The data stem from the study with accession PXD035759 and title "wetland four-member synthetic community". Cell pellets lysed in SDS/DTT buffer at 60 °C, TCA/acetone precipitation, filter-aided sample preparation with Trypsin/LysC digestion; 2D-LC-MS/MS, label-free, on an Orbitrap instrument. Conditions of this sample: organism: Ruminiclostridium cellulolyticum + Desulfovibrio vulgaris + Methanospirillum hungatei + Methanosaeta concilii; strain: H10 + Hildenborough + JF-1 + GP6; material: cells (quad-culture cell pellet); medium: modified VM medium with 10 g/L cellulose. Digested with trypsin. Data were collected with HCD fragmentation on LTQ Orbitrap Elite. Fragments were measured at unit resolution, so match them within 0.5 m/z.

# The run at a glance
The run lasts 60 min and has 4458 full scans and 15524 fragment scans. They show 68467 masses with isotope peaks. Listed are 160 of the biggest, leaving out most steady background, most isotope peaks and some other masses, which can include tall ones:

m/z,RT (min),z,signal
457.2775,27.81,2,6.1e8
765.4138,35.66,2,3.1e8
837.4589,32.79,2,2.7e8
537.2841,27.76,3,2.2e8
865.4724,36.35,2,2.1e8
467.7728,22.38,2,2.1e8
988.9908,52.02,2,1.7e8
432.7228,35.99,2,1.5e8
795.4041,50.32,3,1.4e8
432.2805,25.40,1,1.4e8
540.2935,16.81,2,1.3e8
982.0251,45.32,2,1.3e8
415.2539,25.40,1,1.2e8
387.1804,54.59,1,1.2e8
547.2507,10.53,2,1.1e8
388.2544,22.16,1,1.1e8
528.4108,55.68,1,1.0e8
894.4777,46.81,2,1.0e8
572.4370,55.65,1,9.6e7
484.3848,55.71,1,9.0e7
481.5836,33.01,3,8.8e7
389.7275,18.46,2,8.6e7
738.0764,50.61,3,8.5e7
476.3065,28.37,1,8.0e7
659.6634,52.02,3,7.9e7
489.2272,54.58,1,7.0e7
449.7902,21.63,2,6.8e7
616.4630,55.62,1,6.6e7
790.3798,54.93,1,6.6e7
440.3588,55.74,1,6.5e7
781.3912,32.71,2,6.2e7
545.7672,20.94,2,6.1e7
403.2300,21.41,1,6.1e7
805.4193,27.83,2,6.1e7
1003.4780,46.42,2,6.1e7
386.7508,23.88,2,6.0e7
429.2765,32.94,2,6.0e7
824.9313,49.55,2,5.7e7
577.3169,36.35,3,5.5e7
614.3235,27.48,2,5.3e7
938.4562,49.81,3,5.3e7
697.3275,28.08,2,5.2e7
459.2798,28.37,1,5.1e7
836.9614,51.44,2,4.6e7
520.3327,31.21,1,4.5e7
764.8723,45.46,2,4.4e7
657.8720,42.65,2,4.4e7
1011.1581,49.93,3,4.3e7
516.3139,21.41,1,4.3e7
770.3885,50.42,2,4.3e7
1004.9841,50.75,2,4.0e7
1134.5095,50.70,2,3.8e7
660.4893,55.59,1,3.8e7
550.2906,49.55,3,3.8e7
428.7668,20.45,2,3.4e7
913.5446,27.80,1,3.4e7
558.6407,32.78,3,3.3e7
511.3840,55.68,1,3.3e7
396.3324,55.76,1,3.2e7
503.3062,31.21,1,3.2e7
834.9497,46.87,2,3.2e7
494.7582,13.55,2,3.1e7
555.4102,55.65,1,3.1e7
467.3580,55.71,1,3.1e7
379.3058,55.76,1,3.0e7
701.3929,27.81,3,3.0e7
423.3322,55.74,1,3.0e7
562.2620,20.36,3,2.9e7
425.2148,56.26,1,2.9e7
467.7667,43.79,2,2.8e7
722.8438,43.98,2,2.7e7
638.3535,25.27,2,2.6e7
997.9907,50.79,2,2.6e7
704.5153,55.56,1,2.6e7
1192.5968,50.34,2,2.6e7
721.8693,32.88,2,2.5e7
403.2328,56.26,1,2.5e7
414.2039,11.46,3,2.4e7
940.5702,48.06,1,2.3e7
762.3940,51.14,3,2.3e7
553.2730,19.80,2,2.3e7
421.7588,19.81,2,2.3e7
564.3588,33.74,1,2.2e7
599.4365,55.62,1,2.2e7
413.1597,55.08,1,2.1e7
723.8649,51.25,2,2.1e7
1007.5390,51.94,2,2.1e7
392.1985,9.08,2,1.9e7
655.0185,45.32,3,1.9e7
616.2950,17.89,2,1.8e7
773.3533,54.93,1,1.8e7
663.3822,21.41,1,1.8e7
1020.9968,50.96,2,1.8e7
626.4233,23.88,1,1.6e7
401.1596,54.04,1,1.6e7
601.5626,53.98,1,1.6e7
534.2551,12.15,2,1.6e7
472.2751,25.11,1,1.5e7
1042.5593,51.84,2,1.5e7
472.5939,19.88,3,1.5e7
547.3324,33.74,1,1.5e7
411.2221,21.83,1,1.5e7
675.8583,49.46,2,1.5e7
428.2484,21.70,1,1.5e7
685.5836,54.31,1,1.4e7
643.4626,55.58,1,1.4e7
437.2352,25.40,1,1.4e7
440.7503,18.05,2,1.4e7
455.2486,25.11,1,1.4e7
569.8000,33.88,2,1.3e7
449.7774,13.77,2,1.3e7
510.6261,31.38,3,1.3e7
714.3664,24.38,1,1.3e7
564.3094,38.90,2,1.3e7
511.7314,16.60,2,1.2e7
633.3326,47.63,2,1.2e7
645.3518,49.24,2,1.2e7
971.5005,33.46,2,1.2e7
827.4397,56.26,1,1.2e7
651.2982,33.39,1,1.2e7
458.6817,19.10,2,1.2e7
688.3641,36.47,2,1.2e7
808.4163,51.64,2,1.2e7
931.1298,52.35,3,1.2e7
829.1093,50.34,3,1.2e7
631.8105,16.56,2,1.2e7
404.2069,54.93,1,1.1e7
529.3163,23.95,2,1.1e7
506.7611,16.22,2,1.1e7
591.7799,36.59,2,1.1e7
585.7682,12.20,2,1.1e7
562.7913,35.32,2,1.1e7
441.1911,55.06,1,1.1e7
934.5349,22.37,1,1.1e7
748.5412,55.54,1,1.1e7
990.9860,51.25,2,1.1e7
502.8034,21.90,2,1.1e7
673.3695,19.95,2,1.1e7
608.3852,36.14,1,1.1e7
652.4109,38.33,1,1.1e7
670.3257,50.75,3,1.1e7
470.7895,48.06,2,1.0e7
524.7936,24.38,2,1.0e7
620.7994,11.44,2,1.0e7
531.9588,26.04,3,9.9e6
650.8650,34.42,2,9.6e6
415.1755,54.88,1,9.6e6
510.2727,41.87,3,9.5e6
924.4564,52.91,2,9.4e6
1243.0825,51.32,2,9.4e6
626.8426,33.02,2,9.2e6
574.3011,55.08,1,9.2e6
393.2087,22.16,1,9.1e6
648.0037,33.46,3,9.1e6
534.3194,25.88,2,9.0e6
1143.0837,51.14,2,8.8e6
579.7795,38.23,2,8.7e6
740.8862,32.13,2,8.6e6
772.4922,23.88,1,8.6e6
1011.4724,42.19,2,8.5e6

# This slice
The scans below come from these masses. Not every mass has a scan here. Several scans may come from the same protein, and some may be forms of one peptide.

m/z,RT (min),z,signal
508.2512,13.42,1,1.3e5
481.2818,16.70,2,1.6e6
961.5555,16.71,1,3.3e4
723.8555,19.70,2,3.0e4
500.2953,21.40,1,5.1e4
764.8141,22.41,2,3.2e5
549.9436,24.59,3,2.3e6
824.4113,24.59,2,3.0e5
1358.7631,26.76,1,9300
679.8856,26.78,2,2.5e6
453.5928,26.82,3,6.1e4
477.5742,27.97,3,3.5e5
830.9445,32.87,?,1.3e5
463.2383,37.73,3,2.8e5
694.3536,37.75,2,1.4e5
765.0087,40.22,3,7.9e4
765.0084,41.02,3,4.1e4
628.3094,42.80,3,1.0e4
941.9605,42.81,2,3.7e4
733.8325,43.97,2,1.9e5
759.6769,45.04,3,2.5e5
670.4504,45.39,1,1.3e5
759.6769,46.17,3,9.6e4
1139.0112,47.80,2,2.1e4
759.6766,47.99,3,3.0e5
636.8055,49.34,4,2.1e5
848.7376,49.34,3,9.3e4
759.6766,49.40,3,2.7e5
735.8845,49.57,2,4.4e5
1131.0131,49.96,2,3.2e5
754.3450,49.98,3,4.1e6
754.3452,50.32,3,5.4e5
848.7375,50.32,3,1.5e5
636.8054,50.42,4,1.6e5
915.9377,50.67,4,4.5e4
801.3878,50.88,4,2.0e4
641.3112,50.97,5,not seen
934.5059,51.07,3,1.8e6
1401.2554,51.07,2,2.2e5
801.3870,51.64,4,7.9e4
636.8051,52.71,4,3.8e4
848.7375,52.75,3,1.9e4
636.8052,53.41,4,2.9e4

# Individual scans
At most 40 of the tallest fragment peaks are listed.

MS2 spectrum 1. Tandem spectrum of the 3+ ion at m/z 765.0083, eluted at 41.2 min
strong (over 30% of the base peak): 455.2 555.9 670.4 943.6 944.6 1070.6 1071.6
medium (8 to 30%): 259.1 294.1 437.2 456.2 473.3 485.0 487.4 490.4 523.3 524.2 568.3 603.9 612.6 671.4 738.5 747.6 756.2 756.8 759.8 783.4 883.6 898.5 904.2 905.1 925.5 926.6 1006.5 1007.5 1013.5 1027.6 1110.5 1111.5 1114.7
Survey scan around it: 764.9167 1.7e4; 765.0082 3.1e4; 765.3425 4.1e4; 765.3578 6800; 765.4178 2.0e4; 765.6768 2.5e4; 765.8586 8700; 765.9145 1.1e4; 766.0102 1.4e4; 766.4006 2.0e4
Fragment assignments: 294.1 y_2, 487.4 b_5, 523.3 y_4, 555.9 b_10^2+, 612.6 b_11^2+, 670.4 y_5, 671.4 y_5 M+1, 756.2 b_14^2+, 783.4 y_6, 898.5 y_7, 904.2 y_15^2+, 1013.5 y_8, 1070.6 y_9, 1071.6 y_9 M+1, 1110.5 b_10, 1111.5 y_19^2+
Suggested sequence: AGDNESM(ox)KFNIGDDLFTQM(ox)K (99%)
From: Glucanase (Ccel_0732, B8I7V4)

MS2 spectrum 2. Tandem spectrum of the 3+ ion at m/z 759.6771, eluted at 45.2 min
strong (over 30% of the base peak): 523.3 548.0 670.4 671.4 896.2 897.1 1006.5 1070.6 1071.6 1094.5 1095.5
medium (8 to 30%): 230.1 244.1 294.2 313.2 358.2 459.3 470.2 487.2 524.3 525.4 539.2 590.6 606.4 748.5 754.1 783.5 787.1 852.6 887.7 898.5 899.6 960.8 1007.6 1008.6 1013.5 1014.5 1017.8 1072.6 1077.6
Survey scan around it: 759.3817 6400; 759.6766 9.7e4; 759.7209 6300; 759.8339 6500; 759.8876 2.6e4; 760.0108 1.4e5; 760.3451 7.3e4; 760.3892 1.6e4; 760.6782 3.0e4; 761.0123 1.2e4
Compared with scan 1, the neutral mass is about 15.99 Da lighter. Recurring here: scan 1's b_5, y_2, y_4, y_5, y_6, y_7, y_8 and y_9. Moved by the same mass, divided by the ion's charge: scan 1's b_10 to 1094.5, b_10^2+ to 548.0, y_15^2+ to 896.2.
Fragment assignments: 244.1 b_3, 294.2 y_2, 358.2 b_4, 470.2 b_5-NH3, 487.2 b_5, 523.3 y_4, 524.3 y_4 M+1, 548.0 b_10^2+, 670.4 y_5, 671.4 y_5 M+1, 783.5 y_6, 787.1 y_13^2+, 852.6 y_14^2+, 896.2 y_15^2+, 898.5 y_7, 899.6 y_7 M+1, 960.8 y_16^2+, 1013.5 y_8, 1014.5 y_8 M+1, 1017.8 y_17^2+, 1070.6 y_9, 1071.6 y_9 M+1, 1094.5 b_10, 1095.5 b_10 M+1
Suggested sequence: AGDNESMKFNIGDDLFTQM(ox)K (99%)
From: Glucanase (Ccel_0732, B8I7V4)

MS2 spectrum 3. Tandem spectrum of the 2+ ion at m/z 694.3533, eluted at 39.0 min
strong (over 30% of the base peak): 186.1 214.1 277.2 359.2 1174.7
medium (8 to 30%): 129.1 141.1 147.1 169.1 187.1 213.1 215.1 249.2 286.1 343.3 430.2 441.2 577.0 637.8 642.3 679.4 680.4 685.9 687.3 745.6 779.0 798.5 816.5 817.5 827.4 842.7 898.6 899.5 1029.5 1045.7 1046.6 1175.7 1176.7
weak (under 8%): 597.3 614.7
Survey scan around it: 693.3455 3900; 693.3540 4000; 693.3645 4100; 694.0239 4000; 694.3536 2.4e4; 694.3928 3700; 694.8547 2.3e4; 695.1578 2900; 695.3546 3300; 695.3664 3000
Fragment assignments: 129.1 y_1-H2O, 147.1 y_1, 186.1 a_2, 214.1 b_2, 343.3 b_3, 359.2 y_3, 430.2 y_4, 680.4 y_6, 827.4 y_7 or b_7-H2O, 898.6 y_8, 1029.5 b_9, 1045.7 y_9, 1046.6 y_9 M+1, 1174.7 y_10, 1175.7 y_10 M+1
Suggested sequence: NVEFAFHLAPDK (99%)
From: Glucanase (Ccel_0732, B8I7V4)

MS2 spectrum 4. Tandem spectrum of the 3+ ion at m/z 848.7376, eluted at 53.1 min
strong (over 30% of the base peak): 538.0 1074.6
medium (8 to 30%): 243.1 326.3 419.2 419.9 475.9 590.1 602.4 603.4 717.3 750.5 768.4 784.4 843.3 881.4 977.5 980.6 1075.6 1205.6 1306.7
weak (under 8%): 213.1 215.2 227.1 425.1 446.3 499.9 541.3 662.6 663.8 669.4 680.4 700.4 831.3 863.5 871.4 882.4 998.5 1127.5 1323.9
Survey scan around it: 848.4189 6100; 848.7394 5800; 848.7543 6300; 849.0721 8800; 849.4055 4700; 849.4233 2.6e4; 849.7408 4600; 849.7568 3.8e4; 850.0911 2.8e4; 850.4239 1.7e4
Fragment assignments: 213.1 y_3^2+, 419.2 b_8^2+, 425.1 y_3, 475.9 b_9^2+, 590.1 b_11^2+, 680.4 y_6, 700.4 b_7, 750.5 b_14^2+
Suggested sequence: RASGDNVHIIDFSSYTTPGTDYK (90%)
From: Glucanase (Ccel_0732, B8I7V4)

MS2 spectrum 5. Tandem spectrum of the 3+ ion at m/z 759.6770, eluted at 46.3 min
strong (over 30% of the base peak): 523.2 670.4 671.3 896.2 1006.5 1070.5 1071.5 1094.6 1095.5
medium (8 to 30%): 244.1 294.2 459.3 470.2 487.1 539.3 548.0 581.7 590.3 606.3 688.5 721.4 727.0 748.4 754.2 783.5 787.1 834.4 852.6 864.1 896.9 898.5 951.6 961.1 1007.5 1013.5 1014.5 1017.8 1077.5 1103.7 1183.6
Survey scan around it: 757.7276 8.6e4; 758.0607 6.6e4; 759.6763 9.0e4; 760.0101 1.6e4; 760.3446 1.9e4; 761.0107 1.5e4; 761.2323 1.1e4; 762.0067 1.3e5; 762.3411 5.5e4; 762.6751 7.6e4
The same precursor as scan 2. The peaks in common include scan 2's y_6, y_7, y_8, y_9, y_13^2+, y_14^2+, y_15^2+ and y_17^2+.
Fragment assignments: 244.1 b_3, 294.2 y_2, 459.3 a_5, 470.2 b_5-NH3, 487.1 b_5, 523.2 y_4, 548.0 b_10^2+, 670.4 y_5, 671.3 y_5 M+1, 783.5 y_6, 787.1 y_13^2+, 852.6 y_14^2+, 896.2 y_15^2+, 898.5 y_7, 951.6 y_16-H2O^2+, 1013.5 y_8, 1014.5 y_8 M+1, 1017.8 y_17^2+, 1070.5 y_9, 1071.5 y_9 M+1, 1077.5 b_10-NH3, 1094.6 b_10, 1095.5 b_10 M+1, 1103.7 y_19^2+, 1183.6 y_10
Suggested sequence: AGDNESMKFNIGDDLFTQM(ox)K (99%)
From: Glucanase (Ccel_0732, B8I7V4)

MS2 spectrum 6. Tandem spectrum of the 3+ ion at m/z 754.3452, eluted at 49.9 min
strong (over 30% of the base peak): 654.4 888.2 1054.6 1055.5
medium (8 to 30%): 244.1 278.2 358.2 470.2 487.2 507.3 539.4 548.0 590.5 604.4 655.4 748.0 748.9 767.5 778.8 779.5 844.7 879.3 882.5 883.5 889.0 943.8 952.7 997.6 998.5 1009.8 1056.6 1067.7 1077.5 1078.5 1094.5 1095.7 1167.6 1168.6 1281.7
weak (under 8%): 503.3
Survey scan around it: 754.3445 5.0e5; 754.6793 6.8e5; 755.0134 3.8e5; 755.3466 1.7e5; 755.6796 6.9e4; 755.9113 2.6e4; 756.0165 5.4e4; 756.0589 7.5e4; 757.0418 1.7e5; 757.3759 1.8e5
Relative to scan 5, the neutral mass is about 16.00 Da lighter. The peaks in common include that scan's b_3, b_5, b_10 and b_10^2+. Shifted by that mass: that scan's y_2 to 278.2, y_4 to 507.3, y_5 to 654.4, y_6 to 767.5, y_7 to 882.5.
Fragment assignments: 244.1 b_3, 278.2 y_2, 358.2 b_4, 470.2 b_5-NH3, 487.2 b_5, 507.3 y_4, 548.0 b_10^2+, 604.4 b_11^2+, 654.4 y_5, 655.4 y_5 M+1, 748.0 b_14^2+, 767.5 y_6, 778.8 y_13^2+, 844.7 y_14^2+, 882.5 y_7, 883.5 y_7 M+1, 888.2 y_15^2+, 952.7 y_16^2+, 997.6 y_8, 998.5 y_8 M+1, 1009.8 y_17^2+, 1054.6 y_9, 1055.5 y_9 M+1, 1077.5 b_10-NH3, 1078.5 b_10-NH3 M+1, 1094.5 b_10, 1095.7 y_19^2+, 1167.6 y_10, 1168.6 y_10 M+1, 1281.7 y_11
Suggested sequence: AGDNESMKFNIGDDLFTQMK (99%)
From: Glucanase (Ccel_0732, B8I7V4)

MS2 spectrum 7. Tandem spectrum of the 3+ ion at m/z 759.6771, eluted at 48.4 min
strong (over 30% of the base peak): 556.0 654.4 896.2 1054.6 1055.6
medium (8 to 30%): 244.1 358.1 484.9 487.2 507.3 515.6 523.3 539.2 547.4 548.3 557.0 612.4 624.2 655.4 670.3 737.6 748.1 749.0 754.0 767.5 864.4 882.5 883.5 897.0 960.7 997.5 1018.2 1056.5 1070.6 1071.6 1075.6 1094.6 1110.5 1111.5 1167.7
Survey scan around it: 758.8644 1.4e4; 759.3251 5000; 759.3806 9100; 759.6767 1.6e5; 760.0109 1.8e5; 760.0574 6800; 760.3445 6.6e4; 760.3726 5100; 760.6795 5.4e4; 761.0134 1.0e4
The same precursor as scan 2, but 3 min later. A modification may sit on another residue here, which would move the fragments between the two sites. Shared peaks include scan 2's b_3, b_4, b_5, y_15^2+ and y_16^2+.
Fragment assignments: 244.1 b_3, 358.1 b_4, 487.2 b_5, 507.3 y_4, 556.0 b_10^2+, 612.4 b_11^2+, 654.4 y_5, 754.0 p-H2O^3+, 767.5 y_6, 864.4 y_7-H2O, 882.5 y_7, 896.2 y_15^2+, 960.7 y_16^2+, 997.5 y_8, 1054.6 y_9, 1055.6 y_9 M+1, 1094.6 y_19-H2O^2+, 1110.5 b_10, 1111.5 b_10 M+1, 1167.7 y_10
Suggested sequence: AGDNESM(ox)KFNIGDDLFTQMK (99%)
From: Glucanase (Ccel_0732, B8I7V4)

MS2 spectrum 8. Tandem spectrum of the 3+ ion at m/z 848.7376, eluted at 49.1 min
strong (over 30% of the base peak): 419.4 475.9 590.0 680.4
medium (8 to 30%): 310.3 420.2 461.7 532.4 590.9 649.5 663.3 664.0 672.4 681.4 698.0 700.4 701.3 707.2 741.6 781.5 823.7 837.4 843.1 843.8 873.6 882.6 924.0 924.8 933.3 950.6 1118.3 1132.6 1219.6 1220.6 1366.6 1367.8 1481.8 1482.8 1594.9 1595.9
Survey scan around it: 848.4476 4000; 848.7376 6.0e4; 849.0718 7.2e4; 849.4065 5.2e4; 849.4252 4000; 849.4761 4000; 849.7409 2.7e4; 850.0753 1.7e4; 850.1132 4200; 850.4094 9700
The same precursor as scan 4, but 4 min earlier. Shared peaks include that scan's b_7, b_8^2+, b_9^2+, b_11^2+ and y_6.
Fragment assignments: 310.3 y_2, 419.4 b_8^2+, 475.9 b_9^2+, 532.4 b_10^2+, 590.0 b_11^2+, 663.3 y_6-NH3 or b_12^2+, 672.4 a_7, 680.4 y_6, 681.4 y_6 M+1, 698.0 b_13-H2O^2+, 700.4 b_7, 701.3 b_7 M+1, 707.2 b_13^2+, 741.6 y_13^2+ or b_14-H2O^2+, 781.5 y_7, 837.4 b_8, 843.1 p-H2O^3+, 873.6 b_16-H2O^2+, 882.6 b_16^2+ or y_8, 924.0 b_17-H2O^2+, 933.3 b_17^2+, 950.6 b_9, 1118.3 b_21^2+, 1132.6 y_10, 1219.6 y_11, 1220.6 y_11 M+1, 1366.6 y_12, 1367.8 y_12 M+1, 1481.8 y_13 or b_14-H2O, 1594.9 y_14
Suggested sequence: RASGDNVHIIDFSSYTTPGTDYK (99%)
From: Glucanase (Ccel_0732, B8I7V4)

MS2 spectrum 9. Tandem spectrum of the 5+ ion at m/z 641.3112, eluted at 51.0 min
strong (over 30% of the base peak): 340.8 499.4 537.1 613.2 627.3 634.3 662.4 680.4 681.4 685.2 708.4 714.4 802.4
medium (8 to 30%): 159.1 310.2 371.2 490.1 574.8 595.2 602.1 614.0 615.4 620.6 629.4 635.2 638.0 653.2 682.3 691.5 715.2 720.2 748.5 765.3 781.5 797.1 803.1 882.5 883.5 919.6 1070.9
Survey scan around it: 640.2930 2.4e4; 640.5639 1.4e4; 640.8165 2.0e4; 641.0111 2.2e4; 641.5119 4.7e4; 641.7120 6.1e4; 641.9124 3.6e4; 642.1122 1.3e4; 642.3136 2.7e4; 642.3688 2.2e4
Relative to scan 8, this peptide measures about 658.33 Da heavier. Recurring here: that scan's y_2, y_6 and y_7. Shifted by that mass, divided by the ion's charge: scan 8's b_8^2+ to 748.5 (b_15^2+ here).
Fragment assignments: 310.2 y_2, 340.8 y_6^2+, 499.4 b_15^3+, 537.1 b_16^3+, 574.8 b_17^3+, 613.2 b_18^3+, 638.0 p-H2O^5+, 662.4 b_19^3+ or y_6-H2O, 680.4 y_6, 681.4 y_6 M+1, 720.2 b_21^3+, 748.5 b_15^2+, 781.5 y_7, 882.5 y_8, 883.5 y_8 M+1, 1070.9 b_21-H2O^2+
Suggested sequence: STVKGADRASGDNVHIIDFSSYTTPGTDYK (90%)
From: Glucanase (Ccel_0732, B8I7V4)

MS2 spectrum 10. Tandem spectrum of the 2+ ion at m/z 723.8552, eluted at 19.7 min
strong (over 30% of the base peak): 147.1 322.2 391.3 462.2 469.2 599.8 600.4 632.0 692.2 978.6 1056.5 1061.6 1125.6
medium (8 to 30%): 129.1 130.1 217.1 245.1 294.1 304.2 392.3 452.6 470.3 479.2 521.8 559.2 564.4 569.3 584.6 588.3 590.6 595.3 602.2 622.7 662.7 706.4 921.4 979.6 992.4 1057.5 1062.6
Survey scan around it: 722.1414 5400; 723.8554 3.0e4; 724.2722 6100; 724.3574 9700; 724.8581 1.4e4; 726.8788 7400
Fragment assignments: 129.1 y_1-H2O, 130.1 y_1-NH3, 147.1 y_1, 294.1 y_2 or a_3, 304.2 b_3-H2O, 322.2 b_3, 391.3 y_3, 392.3 y_3 M+1, 462.2 y_4, 469.2 b_4, 632.0 y_12^2+, 921.4 y_9, 978.6 y_10, 979.6 y_10 M+1, 1056.5 b_11, 1057.5 b_11 M+1, 1125.6 y_11
Suggested sequence: ALHM(ox)GGDTSVAPFK (99%)
From: Glucanase (Ccel_0732, B8I7V4)

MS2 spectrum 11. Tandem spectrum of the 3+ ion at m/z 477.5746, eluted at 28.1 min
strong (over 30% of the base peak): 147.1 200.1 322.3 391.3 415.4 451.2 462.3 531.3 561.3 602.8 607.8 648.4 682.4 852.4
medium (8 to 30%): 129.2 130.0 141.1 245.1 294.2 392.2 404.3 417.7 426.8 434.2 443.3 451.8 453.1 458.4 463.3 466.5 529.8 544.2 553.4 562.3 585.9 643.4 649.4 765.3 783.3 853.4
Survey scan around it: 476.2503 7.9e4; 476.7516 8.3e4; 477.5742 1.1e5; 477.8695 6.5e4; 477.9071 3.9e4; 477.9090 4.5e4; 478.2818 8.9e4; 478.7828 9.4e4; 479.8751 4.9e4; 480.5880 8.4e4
Compared with scan 10, the neutral mass is about 15.99 Da lighter. Recurring here: that scan's b_3, y_1, y_3 and y_4.
Fragment assignments: 129.2 y_1-H2O, 130.0 y_1-NH3, 147.1 y_1, 294.2 y_2, 322.3 b_3, 391.3 y_3, 426.8 b_9-H2O^2+, 462.3 y_4, 463.3 y_4 M+1, 544.2 y_5-NH3, 561.3 y_5, 562.3 y_5 M+1, 648.4 y_6, 649.4 y_6 M+1, 682.4 b_7, 765.3 b_8-H2O, 783.3 b_8, 852.4 b_9-H2O, 853.4 b_9-H2O M+1
Suggested sequence: ALHMGGDTSVAPFK (99%)
From: Glucanase (Ccel_0732, B8I7V4)

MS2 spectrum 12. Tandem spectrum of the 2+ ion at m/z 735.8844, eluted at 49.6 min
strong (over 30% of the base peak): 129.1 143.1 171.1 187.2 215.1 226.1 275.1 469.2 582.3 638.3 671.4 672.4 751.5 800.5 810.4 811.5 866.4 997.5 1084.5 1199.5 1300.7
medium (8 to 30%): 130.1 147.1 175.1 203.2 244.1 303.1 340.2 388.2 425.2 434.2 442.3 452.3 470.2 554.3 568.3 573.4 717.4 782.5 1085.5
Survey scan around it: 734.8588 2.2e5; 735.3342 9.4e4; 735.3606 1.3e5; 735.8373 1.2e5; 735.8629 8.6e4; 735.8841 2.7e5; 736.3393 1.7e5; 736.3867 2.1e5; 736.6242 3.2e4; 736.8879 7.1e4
Fragment assignments: 187.2 a_2, 203.2 y_2, 215.1 b_2, 425.2 b_4-NH3, 442.3 b_4, 573.4 b_5, 671.4 y_7, 672.4 y_7 M+1, 782.5 b_7-H2O, 800.5 b_7
Suggested sequence: TLLNMQVPAGNELA (90%)
From: Glucanase (Ccel_0732, B8I7V4)

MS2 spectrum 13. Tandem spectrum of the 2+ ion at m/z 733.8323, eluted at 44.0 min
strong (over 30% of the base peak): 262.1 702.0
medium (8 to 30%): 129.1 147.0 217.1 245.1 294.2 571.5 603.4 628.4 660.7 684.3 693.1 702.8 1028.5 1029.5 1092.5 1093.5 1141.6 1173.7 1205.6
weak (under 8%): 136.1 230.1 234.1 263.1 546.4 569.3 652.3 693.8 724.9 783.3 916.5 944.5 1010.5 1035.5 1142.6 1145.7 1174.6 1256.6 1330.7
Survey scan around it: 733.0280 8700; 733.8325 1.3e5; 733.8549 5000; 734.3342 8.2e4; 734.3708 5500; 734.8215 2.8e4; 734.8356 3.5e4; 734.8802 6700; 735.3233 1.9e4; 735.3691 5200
Fragment assignments: 129.1 y_1-H2O, 147.0 y_1, 234.1 a_2, 245.1 b_2-NH3, 262.1 b_2, 294.2 y_2, 569.3 b_5, 603.4 y_10^2+, 652.3 y_5-H2O, 660.7 y_11^2+, 684.3 b_6, 724.9 p-H2O^2+, 916.5 a_8, 944.5 b_8, 1028.5 b_9-NH3, 1029.5 b_9-NH3 M+1, 1035.5 y_8, 1092.5 y_9, 1093.5 y_9 M+1, 1145.7 a_10, 1173.7 b_10, 1174.6 b_10 M+1, 1205.6 y_10
Suggested sequence: FNIGDDLFTQM(ox)K with a sodium ion in place of a proton (+21.982 Da) (unlocalised) (90%)
From: Glucanase (Ccel_0732, B8I7V4)

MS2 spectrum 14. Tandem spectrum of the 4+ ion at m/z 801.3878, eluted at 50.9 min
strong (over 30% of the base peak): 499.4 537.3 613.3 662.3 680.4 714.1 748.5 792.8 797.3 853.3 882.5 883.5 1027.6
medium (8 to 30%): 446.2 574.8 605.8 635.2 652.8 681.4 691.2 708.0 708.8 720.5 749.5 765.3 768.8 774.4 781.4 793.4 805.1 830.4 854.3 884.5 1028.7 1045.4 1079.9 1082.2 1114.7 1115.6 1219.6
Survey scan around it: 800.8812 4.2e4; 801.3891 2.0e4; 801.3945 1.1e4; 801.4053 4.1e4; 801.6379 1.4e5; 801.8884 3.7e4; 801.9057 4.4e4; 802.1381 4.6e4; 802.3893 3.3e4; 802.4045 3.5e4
The same neutral mass as scan 9, in a different charge state and at about the same time. Recurring here: scan 9's b_15^2+, b_15^3+, b_16^3+, b_17^3+, b_18^3+, y_6, y_7 and y_8.
Fragment assignments: 499.4 b_15^3+, 537.3 b_16^3+, 574.8 b_17^3+, 613.3 b_18^3+, 662.3 b_19^3+, 680.4 y_6, 681.4 y_6 M+1, 691.2 b_20^3+, 748.5 b_15^2+, 781.4 y_7, 805.1 b_16^2+, 882.5 y_8, 1045.4 y_9, 1079.9 b_21^2+, 1219.6 y_11
Suggested sequence: STVKGADRASGDNVHIIDFSSYTTPGTDYK (90%)
From: Glucanase (Ccel_0732, B8I7V4)

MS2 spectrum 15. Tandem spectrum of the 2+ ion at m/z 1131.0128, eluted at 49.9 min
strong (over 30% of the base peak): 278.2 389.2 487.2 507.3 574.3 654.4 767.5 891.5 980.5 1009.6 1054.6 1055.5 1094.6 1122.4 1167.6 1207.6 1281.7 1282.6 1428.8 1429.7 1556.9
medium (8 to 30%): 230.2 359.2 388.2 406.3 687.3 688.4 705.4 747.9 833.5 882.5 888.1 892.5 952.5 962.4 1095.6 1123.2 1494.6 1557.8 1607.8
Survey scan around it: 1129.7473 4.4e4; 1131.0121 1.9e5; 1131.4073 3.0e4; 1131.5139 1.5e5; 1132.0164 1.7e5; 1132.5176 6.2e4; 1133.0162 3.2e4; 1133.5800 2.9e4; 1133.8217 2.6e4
Same neutral mass as scan 6, in a different charge state and at about the same time. The peaks in common include scan 6's y_5, y_6, y_7, y_9, y_10, y_11, y_15^2+ and y_17^2+.
Fragment assignments: 278.2 y_2, 388.2 y_3-H2O, 389.2 y_3-NH3, 406.3 y_3, 487.2 b_5, 507.3 y_4, 574.3 b_6, 654.4 y_5, 687.3 b_7-H2O, 705.4 b_7, 747.9 b_14^2+, 767.5 y_6, 833.5 b_8, 882.5 y_7, 888.1 y_15^2+, 952.5 a_9 or y_16^2+, 962.4 b_9-H2O, 980.5 b_9, 1009.6 y_17^2+, 1054.6 y_9, 1055.5 y_9 M+1, 1094.6 b_10, 1095.6 b_10 M+1, 1122.4 p-H2O^2+, 1167.6 y_10, 1207.6 b_11, 1281.7 y_11, 1282.6 y_11 M+1, 1428.8 y_12, 1429.7 y_12 M+1, 1494.6 b_14, 1556.9 y_13, 1557.8 y_13 M+1, 1607.8 b_15
Suggested sequence: AGDNESMKFNIGDDLFTQMK (99%)
From: Glucanase (Ccel_0732, B8I7V4)

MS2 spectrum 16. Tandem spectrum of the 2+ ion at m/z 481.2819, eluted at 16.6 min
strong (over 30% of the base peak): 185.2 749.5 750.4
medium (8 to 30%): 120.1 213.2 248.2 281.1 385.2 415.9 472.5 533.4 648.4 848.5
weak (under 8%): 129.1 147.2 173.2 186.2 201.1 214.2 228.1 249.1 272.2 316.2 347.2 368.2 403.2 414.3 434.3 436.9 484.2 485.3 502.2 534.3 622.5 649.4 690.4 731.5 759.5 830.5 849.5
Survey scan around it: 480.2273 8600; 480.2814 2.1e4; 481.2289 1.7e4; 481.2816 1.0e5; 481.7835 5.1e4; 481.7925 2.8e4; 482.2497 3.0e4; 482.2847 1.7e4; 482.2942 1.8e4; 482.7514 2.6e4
Fragment assignments: 129.1 y_1-H2O, 147.2 y_1, 185.2 a_2, 213.2 b_2, 248.2 y_2, 347.2 y_3, 415.9 y_8-H2O^2+, 434.3 y_4, 472.5 p-H2O^2+, 533.4 y_5, 534.3 y_5 M+1, 648.4 y_6, 649.4 y_6 M+1, 731.5 y_7-H2O, 749.5 y_7, 750.4 y_7 M+1, 830.5 y_8-H2O, 848.5 y_8, 849.5 y_8 M+1
Suggested sequence: IVTDVSVTK (99%)
From: Glucanase (Ccel_0732, B8I7V4)

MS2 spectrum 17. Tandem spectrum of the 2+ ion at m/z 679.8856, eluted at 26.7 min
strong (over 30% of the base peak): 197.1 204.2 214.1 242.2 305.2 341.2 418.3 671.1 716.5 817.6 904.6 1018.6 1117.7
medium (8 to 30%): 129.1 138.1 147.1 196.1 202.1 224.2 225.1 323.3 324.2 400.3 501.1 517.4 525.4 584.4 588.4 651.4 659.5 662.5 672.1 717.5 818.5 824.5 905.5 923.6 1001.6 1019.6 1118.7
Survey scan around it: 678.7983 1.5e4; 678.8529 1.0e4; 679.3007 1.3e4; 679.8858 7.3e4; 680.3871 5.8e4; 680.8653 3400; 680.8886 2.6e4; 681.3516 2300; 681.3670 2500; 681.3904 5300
Fragment assignments: 129.1 y_1-H2O, 147.1 y_1, 204.2 y_2, 214.1 a_2, 224.2 b_2-H2O, 242.2 b_2, 305.2 y_3, 323.3 b_3-H2O, 324.2 b_3-NH3, 341.2 b_3, 400.3 y_4-H2O or y_9-H2O^2+, 418.3 y_4, 517.4 y_5, 525.4 b_5-NH3, 588.4 y_6, 659.5 y_7, 671.1 p-H2O^2+, 716.5 y_8, 717.5 y_8 M+1, 817.6 y_9, 818.5 y_9 M+1, 824.5 b_9-H2O, 904.6 y_10, 905.5 y_10 M+1, 923.6 b_10-H2O, 1001.6 y_11-NH3, 1018.6 y_11, 1019.6 y_11 M+1, 1117.7 y_12, 1118.7 y_12 M+1
Suggested sequence: QLVNSTGAAVLTGK (99%)
From: Glucanase (Ccel_0732, B8I7V4)

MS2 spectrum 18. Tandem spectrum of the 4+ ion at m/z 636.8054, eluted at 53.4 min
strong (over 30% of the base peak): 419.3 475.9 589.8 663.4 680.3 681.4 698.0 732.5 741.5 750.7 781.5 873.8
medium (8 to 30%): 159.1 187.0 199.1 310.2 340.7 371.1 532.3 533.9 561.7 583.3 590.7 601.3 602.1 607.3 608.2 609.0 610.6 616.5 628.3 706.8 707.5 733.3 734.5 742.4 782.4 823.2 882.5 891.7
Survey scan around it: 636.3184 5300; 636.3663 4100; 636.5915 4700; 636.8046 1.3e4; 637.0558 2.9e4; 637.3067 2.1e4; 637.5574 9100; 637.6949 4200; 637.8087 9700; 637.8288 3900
The same neutral mass as scan 4, at another charge and at about the same time. Recurring here: that scan's b_8^2+, b_9^2+, b_11^2+, b_14^2+ and y_6.
Fragment assignments: 310.2 y_2, 340.7 y_6^2+, 419.3 b_8^2+, 475.9 b_9^2+, 532.3 b_10^2+, 583.3 y_5, 589.8 b_11^2+, 601.3 b_6, 610.6 y_11^2+, 663.4 b_12^2+, 680.3 y_6, 681.4 y_6 M+1, 698.0 b_13-H2O^2+, 706.8 b_13^2+, 741.5 y_13^2+, 750.7 b_14^2+, 781.5 y_7, 782.4 y_7 M+1, 882.5 y_8
Suggested sequence: RASGDNVHIIDFSSYTTPGTDYK (99%)
From: Glucanase (Ccel_0732, B8I7V4)

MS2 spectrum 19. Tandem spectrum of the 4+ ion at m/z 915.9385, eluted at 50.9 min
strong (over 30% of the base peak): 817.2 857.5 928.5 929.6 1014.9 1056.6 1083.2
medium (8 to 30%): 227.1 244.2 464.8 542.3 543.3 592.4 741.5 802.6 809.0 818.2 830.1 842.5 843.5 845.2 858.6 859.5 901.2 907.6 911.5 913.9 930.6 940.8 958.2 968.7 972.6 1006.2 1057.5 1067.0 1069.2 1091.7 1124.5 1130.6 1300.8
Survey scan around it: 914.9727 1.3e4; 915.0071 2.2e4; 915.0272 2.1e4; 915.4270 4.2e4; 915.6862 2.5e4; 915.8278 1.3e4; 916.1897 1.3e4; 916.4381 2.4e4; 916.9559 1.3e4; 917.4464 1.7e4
Fragment assignments: 464.8 y_8^2+, 817.2 y_15^2+, 857.5 b_26^3+, 901.2 b_18^2+, 928.5 y_8, 929.6 y_8 M+1, 958.2 b_19^2+, 1014.9 b_20^2+, 1056.6 b_11, 1057.5 b_11 M+1, 1091.7 y_9, 1130.6 y_10-H2O, 1300.8 b_13
Suggested sequence: ALHM(ox)GGDTSVAPFKDGSLNIPESGNGYPDILDEAR via the M+1 peak (60%)
From: Glucanase (Ccel_0732, B8I7V4), if the peptide is right

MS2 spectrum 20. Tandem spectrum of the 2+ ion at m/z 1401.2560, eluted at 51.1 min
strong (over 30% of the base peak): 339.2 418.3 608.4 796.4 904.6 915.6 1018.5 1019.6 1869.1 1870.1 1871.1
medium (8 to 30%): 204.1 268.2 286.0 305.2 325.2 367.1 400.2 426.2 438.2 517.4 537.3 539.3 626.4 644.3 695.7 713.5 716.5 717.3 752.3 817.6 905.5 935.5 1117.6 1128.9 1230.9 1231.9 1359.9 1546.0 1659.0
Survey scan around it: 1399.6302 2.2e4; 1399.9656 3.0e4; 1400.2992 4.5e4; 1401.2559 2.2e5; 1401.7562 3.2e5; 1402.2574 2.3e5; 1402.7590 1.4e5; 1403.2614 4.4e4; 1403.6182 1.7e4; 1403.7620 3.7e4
Compared with scan 17, this peptide measures about 1442.74 Da heavier. The peaks in common include that scan's y_3, y_4, y_5, y_8, y_9, y_10, y_11 and y_12.
Fragment assignments: 204.1 y_2, 268.2 b_3-H2O, 305.2 y_3, 400.2 y_4-H2O, 418.3 y_4, 438.2 b_5-H2O, 517.4 y_5, 539.3 b_6-H2O, 626.4 b_7-H2O, 644.3 b_7, 713.5 b_8-H2O, 716.5 y_8, 817.6 y_9, 904.6 y_10, 915.6 b_10-H2O, 935.5 y_18^2+, 1018.5 y_11, 1117.6 y_12, 1230.9 y_13, 1659.0 y_16, 1869.1 y_18
Suggested sequence: IATVATSSTTPINWQLVNSTGAAVLTGK (99%)
From: Glucanase (Ccel_0732, B8I7V4)

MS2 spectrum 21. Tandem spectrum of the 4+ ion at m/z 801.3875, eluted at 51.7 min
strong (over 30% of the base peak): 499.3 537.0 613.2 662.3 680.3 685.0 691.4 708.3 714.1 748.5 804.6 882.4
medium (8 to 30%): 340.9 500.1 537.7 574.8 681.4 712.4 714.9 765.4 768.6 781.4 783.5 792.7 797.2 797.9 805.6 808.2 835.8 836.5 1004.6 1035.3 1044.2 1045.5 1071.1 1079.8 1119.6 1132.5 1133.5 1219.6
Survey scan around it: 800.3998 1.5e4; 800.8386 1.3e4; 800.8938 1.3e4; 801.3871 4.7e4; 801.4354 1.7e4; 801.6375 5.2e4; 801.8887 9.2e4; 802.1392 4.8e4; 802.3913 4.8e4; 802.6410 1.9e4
The same precursor as scan 14. Recurring here: that scan's b_18^3+, b_20^3+, b_21^2+, y_6, y_7, y_8, y_9 and y_11.
Fragment assignments: 340.9 y_6^2+, 499.3 b_15^3+, 537.0 b_16^3+, 574.8 b_17^3+, 613.2 b_18^3+, 662.3 b_19^3+ or y_6-H2O, 680.3 y_6, 681.4 y_6 M+1, 691.4 b_20^3+, 748.5 b_15^2+, 781.4 y_7, 797.9 y_14^2+, 808.2 b_23^3+, 882.4 y_8, 1045.5 y_9, 1079.8 b_21^2+, 1132.5 y_10, 1133.5 y_10 M+1, 1219.6 y_11
Suggested sequence: STVKGADRASGDNVHIIDFSSYTTPGTDYK (90%)
From: Glucanase (Ccel_0732, B8I7V4)

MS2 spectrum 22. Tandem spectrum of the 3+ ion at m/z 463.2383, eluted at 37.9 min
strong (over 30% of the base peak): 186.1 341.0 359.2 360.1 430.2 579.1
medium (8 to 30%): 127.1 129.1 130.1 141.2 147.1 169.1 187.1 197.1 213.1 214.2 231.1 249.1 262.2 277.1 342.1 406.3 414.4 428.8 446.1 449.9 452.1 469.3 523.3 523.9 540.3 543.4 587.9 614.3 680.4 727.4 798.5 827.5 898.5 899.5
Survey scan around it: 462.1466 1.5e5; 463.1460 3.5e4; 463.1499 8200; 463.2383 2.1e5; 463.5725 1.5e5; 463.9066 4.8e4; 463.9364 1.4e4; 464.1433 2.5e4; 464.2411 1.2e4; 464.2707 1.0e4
The same neutral mass as scan 3, in a different charge state. Shared peaks include that scan's b_2, y_1, y_3, y_4, y_6 and y_8.
Fragment assignments: 129.1 y_1-H2O, 130.1 y_1-NH3, 147.1 y_1, 186.1 a_2, 197.1 b_2-NH3, 214.2 b_2, 262.2 y_2, 341.0 y_6^2+, 359.2 y_3, 414.4 y_7^2+ or b_7-H2O^2+, 430.2 y_4, 449.9 y_8^2+, 523.3 y_9^2+, 543.4 y_5, 579.1 y_10-H2O^2+, 587.9 y_10^2+, 680.4 y_6, 827.5 y_7, 898.5 y_8, 899.5 y_8 M+1
Suggested sequence: NVEFAFHLAPDK (99%)
From: Glucanase (Ccel_0732, B8I7V4)

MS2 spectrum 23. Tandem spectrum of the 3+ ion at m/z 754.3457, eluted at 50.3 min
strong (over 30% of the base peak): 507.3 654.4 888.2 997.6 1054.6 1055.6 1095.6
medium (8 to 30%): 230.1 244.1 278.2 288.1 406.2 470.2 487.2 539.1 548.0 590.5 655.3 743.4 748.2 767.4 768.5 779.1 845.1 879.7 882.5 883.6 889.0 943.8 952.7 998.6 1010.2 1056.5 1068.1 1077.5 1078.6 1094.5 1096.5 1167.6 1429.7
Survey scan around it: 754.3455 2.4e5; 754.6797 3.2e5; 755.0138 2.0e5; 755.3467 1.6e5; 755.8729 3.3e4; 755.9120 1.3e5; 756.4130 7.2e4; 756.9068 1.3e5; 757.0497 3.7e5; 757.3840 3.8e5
Same precursor as scan 6 and at about the same time. The peaks in common include that scan's y_7, y_8, y_9, y_10, y_13^2+, y_15^2+, y_16^2+ and y_19^2+.
Fragment assignments: 244.1 b_3, 278.2 y_2, 406.2 y_3, 470.2 b_5-NH3, 487.2 b_5, 507.3 y_4, 548.0 b_10^2+, 654.4 y_5, 655.3 y_5 M+1, 767.4 y_6, 768.5 y_6 M+1, 779.1 y_13^2+, 882.5 y_7, 883.6 y_7 M+1, 888.2 y_15^2+, 952.7 y_16^2+, 997.6 y_8, 998.6 y_8 M+1, 1054.6 y_9, 1055.6 y_9 M+1, 1094.5 b_10, 1095.6 y_19^2+, 1167.6 y_10
Suggested sequence: AGDNESMKFNIGDDLFTQMK (99%)
From: Glucanase (Ccel_0732, B8I7V4)

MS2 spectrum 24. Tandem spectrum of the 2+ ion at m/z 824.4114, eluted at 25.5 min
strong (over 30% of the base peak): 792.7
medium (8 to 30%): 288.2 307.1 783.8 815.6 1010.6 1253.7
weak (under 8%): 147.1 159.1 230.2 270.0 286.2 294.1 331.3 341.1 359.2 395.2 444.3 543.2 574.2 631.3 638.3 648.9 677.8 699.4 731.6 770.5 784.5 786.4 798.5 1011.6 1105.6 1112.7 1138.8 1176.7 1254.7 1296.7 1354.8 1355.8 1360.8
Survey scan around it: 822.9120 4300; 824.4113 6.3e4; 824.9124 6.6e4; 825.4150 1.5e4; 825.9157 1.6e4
Fragment assignments: 147.1 y_1, 270.0 b_2-H2O, 288.2 b_2, 294.1 y_2, 331.3 a_3, 341.1 b_3-H2O, 359.2 b_3, 395.2 y_3, 444.3 a_4, 543.2 b_5, 638.3 y_5, 731.6 y_13^2+, 770.5 a_7, 798.5 b_7, 815.6 p-H2O^2+, 1010.6 b_9, 1011.6 b_9 M+1, 1105.6 y_9, 1138.8 b_10, 1176.7 y_10, 1253.7 b_11, 1254.7 b_11 M+1, 1354.8 b_12, 1355.8 b_12 M+1, 1360.8 y_12
Suggested sequence: WTALAVRPDQDTM(ox)K (99%)
From: Glucanase (Ccel_0732, B8I7V4)

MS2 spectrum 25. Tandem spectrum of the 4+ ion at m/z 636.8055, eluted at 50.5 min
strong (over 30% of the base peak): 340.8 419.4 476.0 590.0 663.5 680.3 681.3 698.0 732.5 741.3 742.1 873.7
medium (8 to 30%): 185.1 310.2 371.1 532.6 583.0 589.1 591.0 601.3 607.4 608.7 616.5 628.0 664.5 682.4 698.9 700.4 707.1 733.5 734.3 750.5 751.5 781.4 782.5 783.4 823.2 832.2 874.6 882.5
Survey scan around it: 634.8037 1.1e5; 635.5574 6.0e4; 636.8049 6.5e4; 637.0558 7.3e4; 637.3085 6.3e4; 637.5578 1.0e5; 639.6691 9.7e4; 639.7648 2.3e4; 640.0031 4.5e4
Same precursor as scan 18, but 3 min earlier. The peaks in common include that scan's b_12^2+, b_13^2+, b_14^2+, y_2, y_6, y_6^2+, y_7 and y_13^2+.
Fragment assignments: 310.2 y_2, 340.8 y_6^2+, 419.4 b_8^2+, 476.0 b_9^2+, 532.6 b_10^2+, 590.0 b_11^2+, 601.3 b_6, 663.5 b_12^2+, 680.3 y_6, 681.3 y_6 M+1, 698.0 b_13-H2O^2+, 700.4 b_7, 707.1 b_13^2+, 741.3 y_13^2+, 750.5 b_14^2+, 781.4 y_7, 782.5 y_7 M+1, 832.2 b_15^2+, 882.5 y_8 or b_16^2+
Suggested sequence: RASGDNVHIIDFSSYTTPGTDYK (99%)
From: Glucanase (Ccel_0732, B8I7V4)

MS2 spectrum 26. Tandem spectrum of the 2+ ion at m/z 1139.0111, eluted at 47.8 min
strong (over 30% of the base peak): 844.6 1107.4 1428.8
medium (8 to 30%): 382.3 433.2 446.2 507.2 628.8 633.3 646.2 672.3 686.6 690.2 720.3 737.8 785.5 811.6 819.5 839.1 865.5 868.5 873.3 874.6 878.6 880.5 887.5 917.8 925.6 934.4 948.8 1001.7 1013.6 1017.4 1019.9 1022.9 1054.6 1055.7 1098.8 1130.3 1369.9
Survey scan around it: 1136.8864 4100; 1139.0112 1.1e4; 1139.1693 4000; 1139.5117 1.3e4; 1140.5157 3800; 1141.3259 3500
Relative to scan 15, the neutral mass is about 16.00 Da heavier. The peaks in common include that scan's y_4, y_9 and y_12.
Fragment assignments: 507.2 y_4, 865.5 y_7-NH3, 1054.6 y_9, 1055.7 y_9 M+1, 1130.3 p-H2O^2+, 1428.8 y_12
Suggested sequence: AGDNESM(ox)KFNIGDDLFTQMK (60%)
From: Glucanase (Ccel_0732, B8I7V4), if the peptide is right

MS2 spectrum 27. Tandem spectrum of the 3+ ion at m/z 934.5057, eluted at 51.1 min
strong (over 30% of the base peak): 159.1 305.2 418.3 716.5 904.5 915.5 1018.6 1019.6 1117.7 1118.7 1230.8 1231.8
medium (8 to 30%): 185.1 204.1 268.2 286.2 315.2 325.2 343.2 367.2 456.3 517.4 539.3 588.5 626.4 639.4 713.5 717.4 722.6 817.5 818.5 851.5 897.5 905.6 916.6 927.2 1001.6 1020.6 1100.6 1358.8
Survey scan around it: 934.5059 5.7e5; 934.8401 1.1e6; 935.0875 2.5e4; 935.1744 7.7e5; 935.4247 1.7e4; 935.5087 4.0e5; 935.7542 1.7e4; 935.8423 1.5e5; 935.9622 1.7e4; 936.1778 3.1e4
Same neutral mass as scan 20, at another charge and at about the same time. The peaks in common include that scan's y_4, y_5, y_8, y_9, y_10, y_11, y_12 and y_13.
Fragment assignments: 159.1 imm. W, 185.1 b_2, 204.1 y_2, 268.2 b_3-H2O, 286.2 b_3, 305.2 y_3, 367.2 b_4-H2O, 418.3 y_4, 456.3 b_5, 517.4 y_5, 539.3 b_6-H2O, 588.5 y_6, 626.4 b_7-H2O, 713.5 b_14-H2O^2+ or b_8-H2O, 716.5 y_8, 717.4 y_8 M+1, 722.6 b_14^2+, 817.5 y_9, 818.5 y_9 M+1, 904.5 y_10, 915.5 b_10-H2O, 916.6 b_10-H2O M+1, 1001.6 y_11-NH3, 1018.6 y_11, 1019.6 y_11 M+1, 1100.6 y_12-NH3, 1117.7 y_12, 1118.7 y_12 M+1, 1230.8 y_13, 1231.8 y_13 M+1, 1358.8 y_14
Suggested sequence: IATVATSSTTPINWQLVNSTGAAVLTGK (99%)
From: Glucanase (Ccel_0732, B8I7V4)

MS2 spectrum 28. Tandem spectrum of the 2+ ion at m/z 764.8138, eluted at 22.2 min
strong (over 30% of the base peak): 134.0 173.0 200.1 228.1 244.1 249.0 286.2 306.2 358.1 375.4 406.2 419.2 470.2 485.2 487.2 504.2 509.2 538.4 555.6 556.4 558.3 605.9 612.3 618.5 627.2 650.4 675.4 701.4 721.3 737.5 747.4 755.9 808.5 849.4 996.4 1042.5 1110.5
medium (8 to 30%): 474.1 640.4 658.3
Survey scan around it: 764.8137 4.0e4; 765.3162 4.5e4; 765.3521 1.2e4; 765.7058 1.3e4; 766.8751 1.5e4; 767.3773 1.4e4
Against scan 2, the neutral mass is about 748.40 Da lighter. Recurring here: that scan's b_3, b_4 and b_5.
Fragment assignments: 134.0 y_1, 244.1 b_3, 249.0 y_2, 306.2 y_3, 358.1 b_4, 419.2 y_4, 470.2 b_5-NH3, 487.2 b_5, 721.3 b_7, 755.9 p-H2O^2+, 808.5 y_7, 849.4 b_8, 996.4 b_9, 1042.5 y_9, 1110.5 b_10
Suggested sequence: AGDNESM(ox)KFNIGDD (99%)
From: Glucanase (Ccel_0732, B8I7V4)

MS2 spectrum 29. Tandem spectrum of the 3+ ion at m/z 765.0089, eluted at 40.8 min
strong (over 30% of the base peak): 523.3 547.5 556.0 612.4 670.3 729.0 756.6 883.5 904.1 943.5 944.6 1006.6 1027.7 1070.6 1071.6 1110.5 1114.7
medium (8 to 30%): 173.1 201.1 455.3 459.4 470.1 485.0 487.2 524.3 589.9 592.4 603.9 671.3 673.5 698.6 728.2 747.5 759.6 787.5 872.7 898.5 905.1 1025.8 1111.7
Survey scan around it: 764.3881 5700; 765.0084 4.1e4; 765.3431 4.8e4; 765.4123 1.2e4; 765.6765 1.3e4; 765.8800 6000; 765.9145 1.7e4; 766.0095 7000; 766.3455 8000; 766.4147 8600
The same precursor as scan 1 and at about the same time. The peaks in common include that scan's b_10, b_10^2+, b_11^2+, y_4, y_5, y_7, y_9 and y_15^2+.
Fragment assignments: 470.1 b_5-NH3, 487.2 b_5, 523.3 y_4, 556.0 b_10^2+, 592.4 y_10^2+, 612.4 b_11^2+, 670.3 y_5, 671.3 y_5 M+1, 698.6 b_13^2+, 898.5 y_7, 904.1 y_15^2+, 1025.8 y_17^2+, 1070.6 y_9, 1071.6 y_9 M+1, 1110.5 b_10
Suggested sequence: AGDNESM(ox)KFNIGDDLFTQM(ox)K (90%)
From: Glucanase (Ccel_0732, B8I7V4)

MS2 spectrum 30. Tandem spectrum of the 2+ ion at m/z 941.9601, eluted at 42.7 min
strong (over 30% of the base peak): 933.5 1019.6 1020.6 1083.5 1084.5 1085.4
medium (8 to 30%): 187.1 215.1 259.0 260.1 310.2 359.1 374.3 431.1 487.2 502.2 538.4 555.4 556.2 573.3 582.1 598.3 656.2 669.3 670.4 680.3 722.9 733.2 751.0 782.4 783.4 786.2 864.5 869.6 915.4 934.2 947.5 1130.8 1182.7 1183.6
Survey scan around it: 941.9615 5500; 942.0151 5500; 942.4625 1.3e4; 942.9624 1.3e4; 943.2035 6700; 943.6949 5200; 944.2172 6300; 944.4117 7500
Compared with scan 12, this peptide measures about 412.15 Da heavier. Shared peaks include scan 12's b_2 and b_5. Shifted by that mass: scan 12's y_7 to 1083.5 (y_11 here).
Fragment assignments: 187.1 a_2, 215.1 b_2, 310.2 b_3-H2O, 374.3 y_3, 431.1 y_4, 502.2 y_5, 555.4 b_5-H2O, 573.3 b_5, 598.3 y_6-NH3, 782.4 b_7-H2O, 783.4 b_7-NH3, 915.4 y_9, 1083.5 y_11, 1084.5 y_11 M+1, 1182.7 y_12
Suggested sequence: TLLNMQVPAGNELAGM(ox)AH (90%)
From: Glucanase (Ccel_0732, B8I7V4)

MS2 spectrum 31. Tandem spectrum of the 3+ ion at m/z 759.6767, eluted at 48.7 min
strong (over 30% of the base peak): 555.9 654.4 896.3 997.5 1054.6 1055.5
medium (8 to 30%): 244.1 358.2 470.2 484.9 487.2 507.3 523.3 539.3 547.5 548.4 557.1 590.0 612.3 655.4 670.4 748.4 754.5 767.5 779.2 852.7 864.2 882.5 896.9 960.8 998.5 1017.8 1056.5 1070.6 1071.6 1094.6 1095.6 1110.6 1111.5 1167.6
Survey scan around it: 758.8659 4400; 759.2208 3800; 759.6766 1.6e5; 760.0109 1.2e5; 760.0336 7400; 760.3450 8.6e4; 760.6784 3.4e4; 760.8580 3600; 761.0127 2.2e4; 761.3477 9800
Same precursor as scan 5, but 2 min later. A modification may sit on another residue here, which would move the fragments between the two sites. Shared peaks include that scan's b_3, b_5, y_14^2+, y_15^2+ and y_17^2+.
Fragment assignments: 244.1 b_3, 358.2 b_4, 470.2 b_5-NH3, 487.2 b_5, 507.3 y_4, 555.9 b_10^2+, 612.3 b_11^2+, 654.4 y_5, 655.4 y_5 M+1, 767.5 y_6, 779.2 y_13^2+, 852.7 y_14^2+, 882.5 y_7, 896.3 y_15^2+, 960.8 y_16^2+, 997.5 y_8, 998.5 y_8 M+1, 1017.8 y_17^2+, 1054.6 y_9, 1055.5 y_9 M+1, 1094.6 y_19-H2O^2+, 1110.6 b_10, 1111.5 b_10 M+1, 1167.6 y_10
Suggested sequence: AGDNESM(ox)KFNIGDDLFTQMK (99%)
From: Glucanase (Ccel_0732, B8I7V4)

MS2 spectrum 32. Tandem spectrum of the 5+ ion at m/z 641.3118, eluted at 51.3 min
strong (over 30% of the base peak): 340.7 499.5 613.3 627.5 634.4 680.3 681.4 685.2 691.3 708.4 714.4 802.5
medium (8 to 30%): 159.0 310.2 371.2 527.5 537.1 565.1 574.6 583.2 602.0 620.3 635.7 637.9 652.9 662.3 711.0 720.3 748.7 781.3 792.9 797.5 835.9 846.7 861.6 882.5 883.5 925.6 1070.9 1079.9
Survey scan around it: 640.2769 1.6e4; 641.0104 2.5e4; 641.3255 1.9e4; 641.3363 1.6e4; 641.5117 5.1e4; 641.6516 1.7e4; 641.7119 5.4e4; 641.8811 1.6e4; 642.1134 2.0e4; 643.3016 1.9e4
The same neutral mass as scan 14, at another charge and at about the same time. The peaks in common include that scan's b_15^3+, b_16^3+, b_18^3+, b_20^3+, b_21^2+, y_6, y_7 and y_8.
Fragment assignments: 310.2 y_2, 340.7 y_6^2+, 499.5 b_15^3+, 537.1 b_16^3+, 583.2 y_5, 613.3 b_18^3+, 637.9 p-H2O^5+, 662.3 y_6-H2O or b_19^3+, 680.3 y_6, 681.4 y_6 M+1, 691.3 b_20^3+, 720.3 b_21^3+, 748.7 b_15^2+, 781.3 y_7, 797.5 b_8-H2O, 861.6 b_17^2+, 882.5 y_8, 883.5 y_8 M+1, 1079.9 b_21^2+
Suggested sequence: STVKGADRASGDNVHIIDFSSYTTPGTDYK (90%)
From: Glucanase (Ccel_0732, B8I7V4)

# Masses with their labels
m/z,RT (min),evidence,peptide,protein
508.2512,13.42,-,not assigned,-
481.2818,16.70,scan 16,IVTDVSVTK,Glucanase (B8I7V4)
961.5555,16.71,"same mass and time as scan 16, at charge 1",IVTDVSVTK,Glucanase (B8I7V4)
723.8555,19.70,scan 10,ALHM(ox)GGDTSVAPFK,Glucanase (B8I7V4)
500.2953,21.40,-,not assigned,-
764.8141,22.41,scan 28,AGDNESM(ox)KFNIGDD,Glucanase (B8I7V4)
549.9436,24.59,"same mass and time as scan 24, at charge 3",WTALAVRPDQDTM(ox)K,Glucanase (B8I7V4)
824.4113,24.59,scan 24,WTALAVRPDQDTM(ox)K,Glucanase (B8I7V4)
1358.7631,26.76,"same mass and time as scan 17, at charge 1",QLVNSTGAAVLTGK,Glucanase (B8I7V4)
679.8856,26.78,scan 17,QLVNSTGAAVLTGK,Glucanase (B8I7V4)
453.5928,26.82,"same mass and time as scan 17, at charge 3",QLVNSTGAAVLTGK,Glucanase (B8I7V4)
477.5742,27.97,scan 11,ALHMGGDTSVAPFK,Glucanase (B8I7V4)
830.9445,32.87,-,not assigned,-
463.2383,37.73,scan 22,NVEFAFHLAPDK,Glucanase (B8I7V4)
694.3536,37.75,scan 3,NVEFAFHLAPDK,Glucanase (B8I7V4)
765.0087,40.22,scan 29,AGDNESM(ox)KFNIGDDLFTQM(ox)K,Glucanase (B8I7V4)
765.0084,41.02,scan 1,AGDNESM(ox)KFNIGDDLFTQM(ox)K,Glucanase (B8I7V4)
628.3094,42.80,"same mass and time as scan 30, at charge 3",TLLNMQVPAGNELAGM(ox)AH,Glucanase (B8I7V4)
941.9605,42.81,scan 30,TLLNMQVPAGNELAGM(ox)AH,Glucanase (B8I7V4)
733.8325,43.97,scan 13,FNIGDDLFTQM(ox)K with a sodium ion in place of a proton (+21.982 Da) (unlocalised),Glucanase (B8I7V4)
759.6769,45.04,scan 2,AGDNESMKFNIGDDLFTQM(ox)K,Glucanase (B8I7V4)
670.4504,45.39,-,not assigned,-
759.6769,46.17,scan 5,AGDNESMKFNIGDDLFTQM(ox)K,Glucanase (B8I7V4)
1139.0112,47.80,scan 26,AGDNESM(ox)KFNIGDDLFTQMK (uncertain),"Glucanase (B8I7V4), if the peptide is right"
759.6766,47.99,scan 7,AGDNESM(ox)KFNIGDDLFTQMK,Glucanase (B8I7V4)
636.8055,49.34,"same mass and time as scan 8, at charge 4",RASGDNVHIIDFSSYTTPGTDYK,Glucanase (B8I7V4)
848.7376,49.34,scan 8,RASGDNVHIIDFSSYTTPGTDYK,Glucanase (B8I7V4)
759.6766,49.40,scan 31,AGDNESM(ox)KFNIGDDLFTQMK,Glucanase (B8I7V4)
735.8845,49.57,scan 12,TLLNMQVPAGNELA,Glucanase (B8I7V4)
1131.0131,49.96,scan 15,AGDNESMKFNIGDDLFTQMK,Glucanase (B8I7V4)
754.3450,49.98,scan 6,AGDNESMKFNIGDDLFTQMK,Glucanase (B8I7V4)
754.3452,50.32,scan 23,AGDNESMKFNIGDDLFTQMK,Glucanase (B8I7V4)
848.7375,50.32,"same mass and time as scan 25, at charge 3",RASGDNVHIIDFSSYTTPGTDYK,Glucanase (B8I7V4)
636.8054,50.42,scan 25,RASGDNVHIIDFSSYTTPGTDYK,Glucanase (B8I7V4)
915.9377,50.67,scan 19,ALHM(ox)GGDTSVAPFKDGSLNIPESGNGYPDILDEAR via the M+1 peak (uncertain),"Glucanase (B8I7V4), if the peptide is right"
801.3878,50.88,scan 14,STVKGADRASGDNVHIIDFSSYTTPGTDYK,Glucanase (B8I7V4)
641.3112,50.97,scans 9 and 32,STVKGADRASGDNVHIIDFSSYTTPGTDYK,Glucanase (B8I7V4)
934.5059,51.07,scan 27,IATVATSSTTPINWQLVNSTGAAVLTGK,Glucanase (B8I7V4)
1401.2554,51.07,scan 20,IATVATSSTTPINWQLVNSTGAAVLTGK,Glucanase (B8I7V4)
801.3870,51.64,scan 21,STVKGADRASGDNVHIIDFSSYTTPGTDYK,Glucanase (B8I7V4)
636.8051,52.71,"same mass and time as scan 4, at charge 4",RASGDNVHIIDFSSYTTPGTDYK,Glucanase (B8I7V4)
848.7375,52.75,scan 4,RASGDNVHIIDFSSYTTPGTDYK,Glucanase (B8I7V4)
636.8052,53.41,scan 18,RASGDNVHIIDFSSYTTPGTDYK,Glucanase (B8I7V4)

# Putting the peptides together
- Scans 1, 2, 3, 4, 5, 6, 7, 8, 9, 10, 11, 12, 13, 14, 15, 16, 17, 18, 20, 21, 22, 23, 24, 25, 27, 28, 29, 30, 31 and 32: 13 peptides of Glucanase (Ccel_0732, B8I7V4). These scans cover residues 163-174, 230-316, 400-413, 439-456 and 464-477 of its 885 residues. Scans 19 and 26 may belong here too.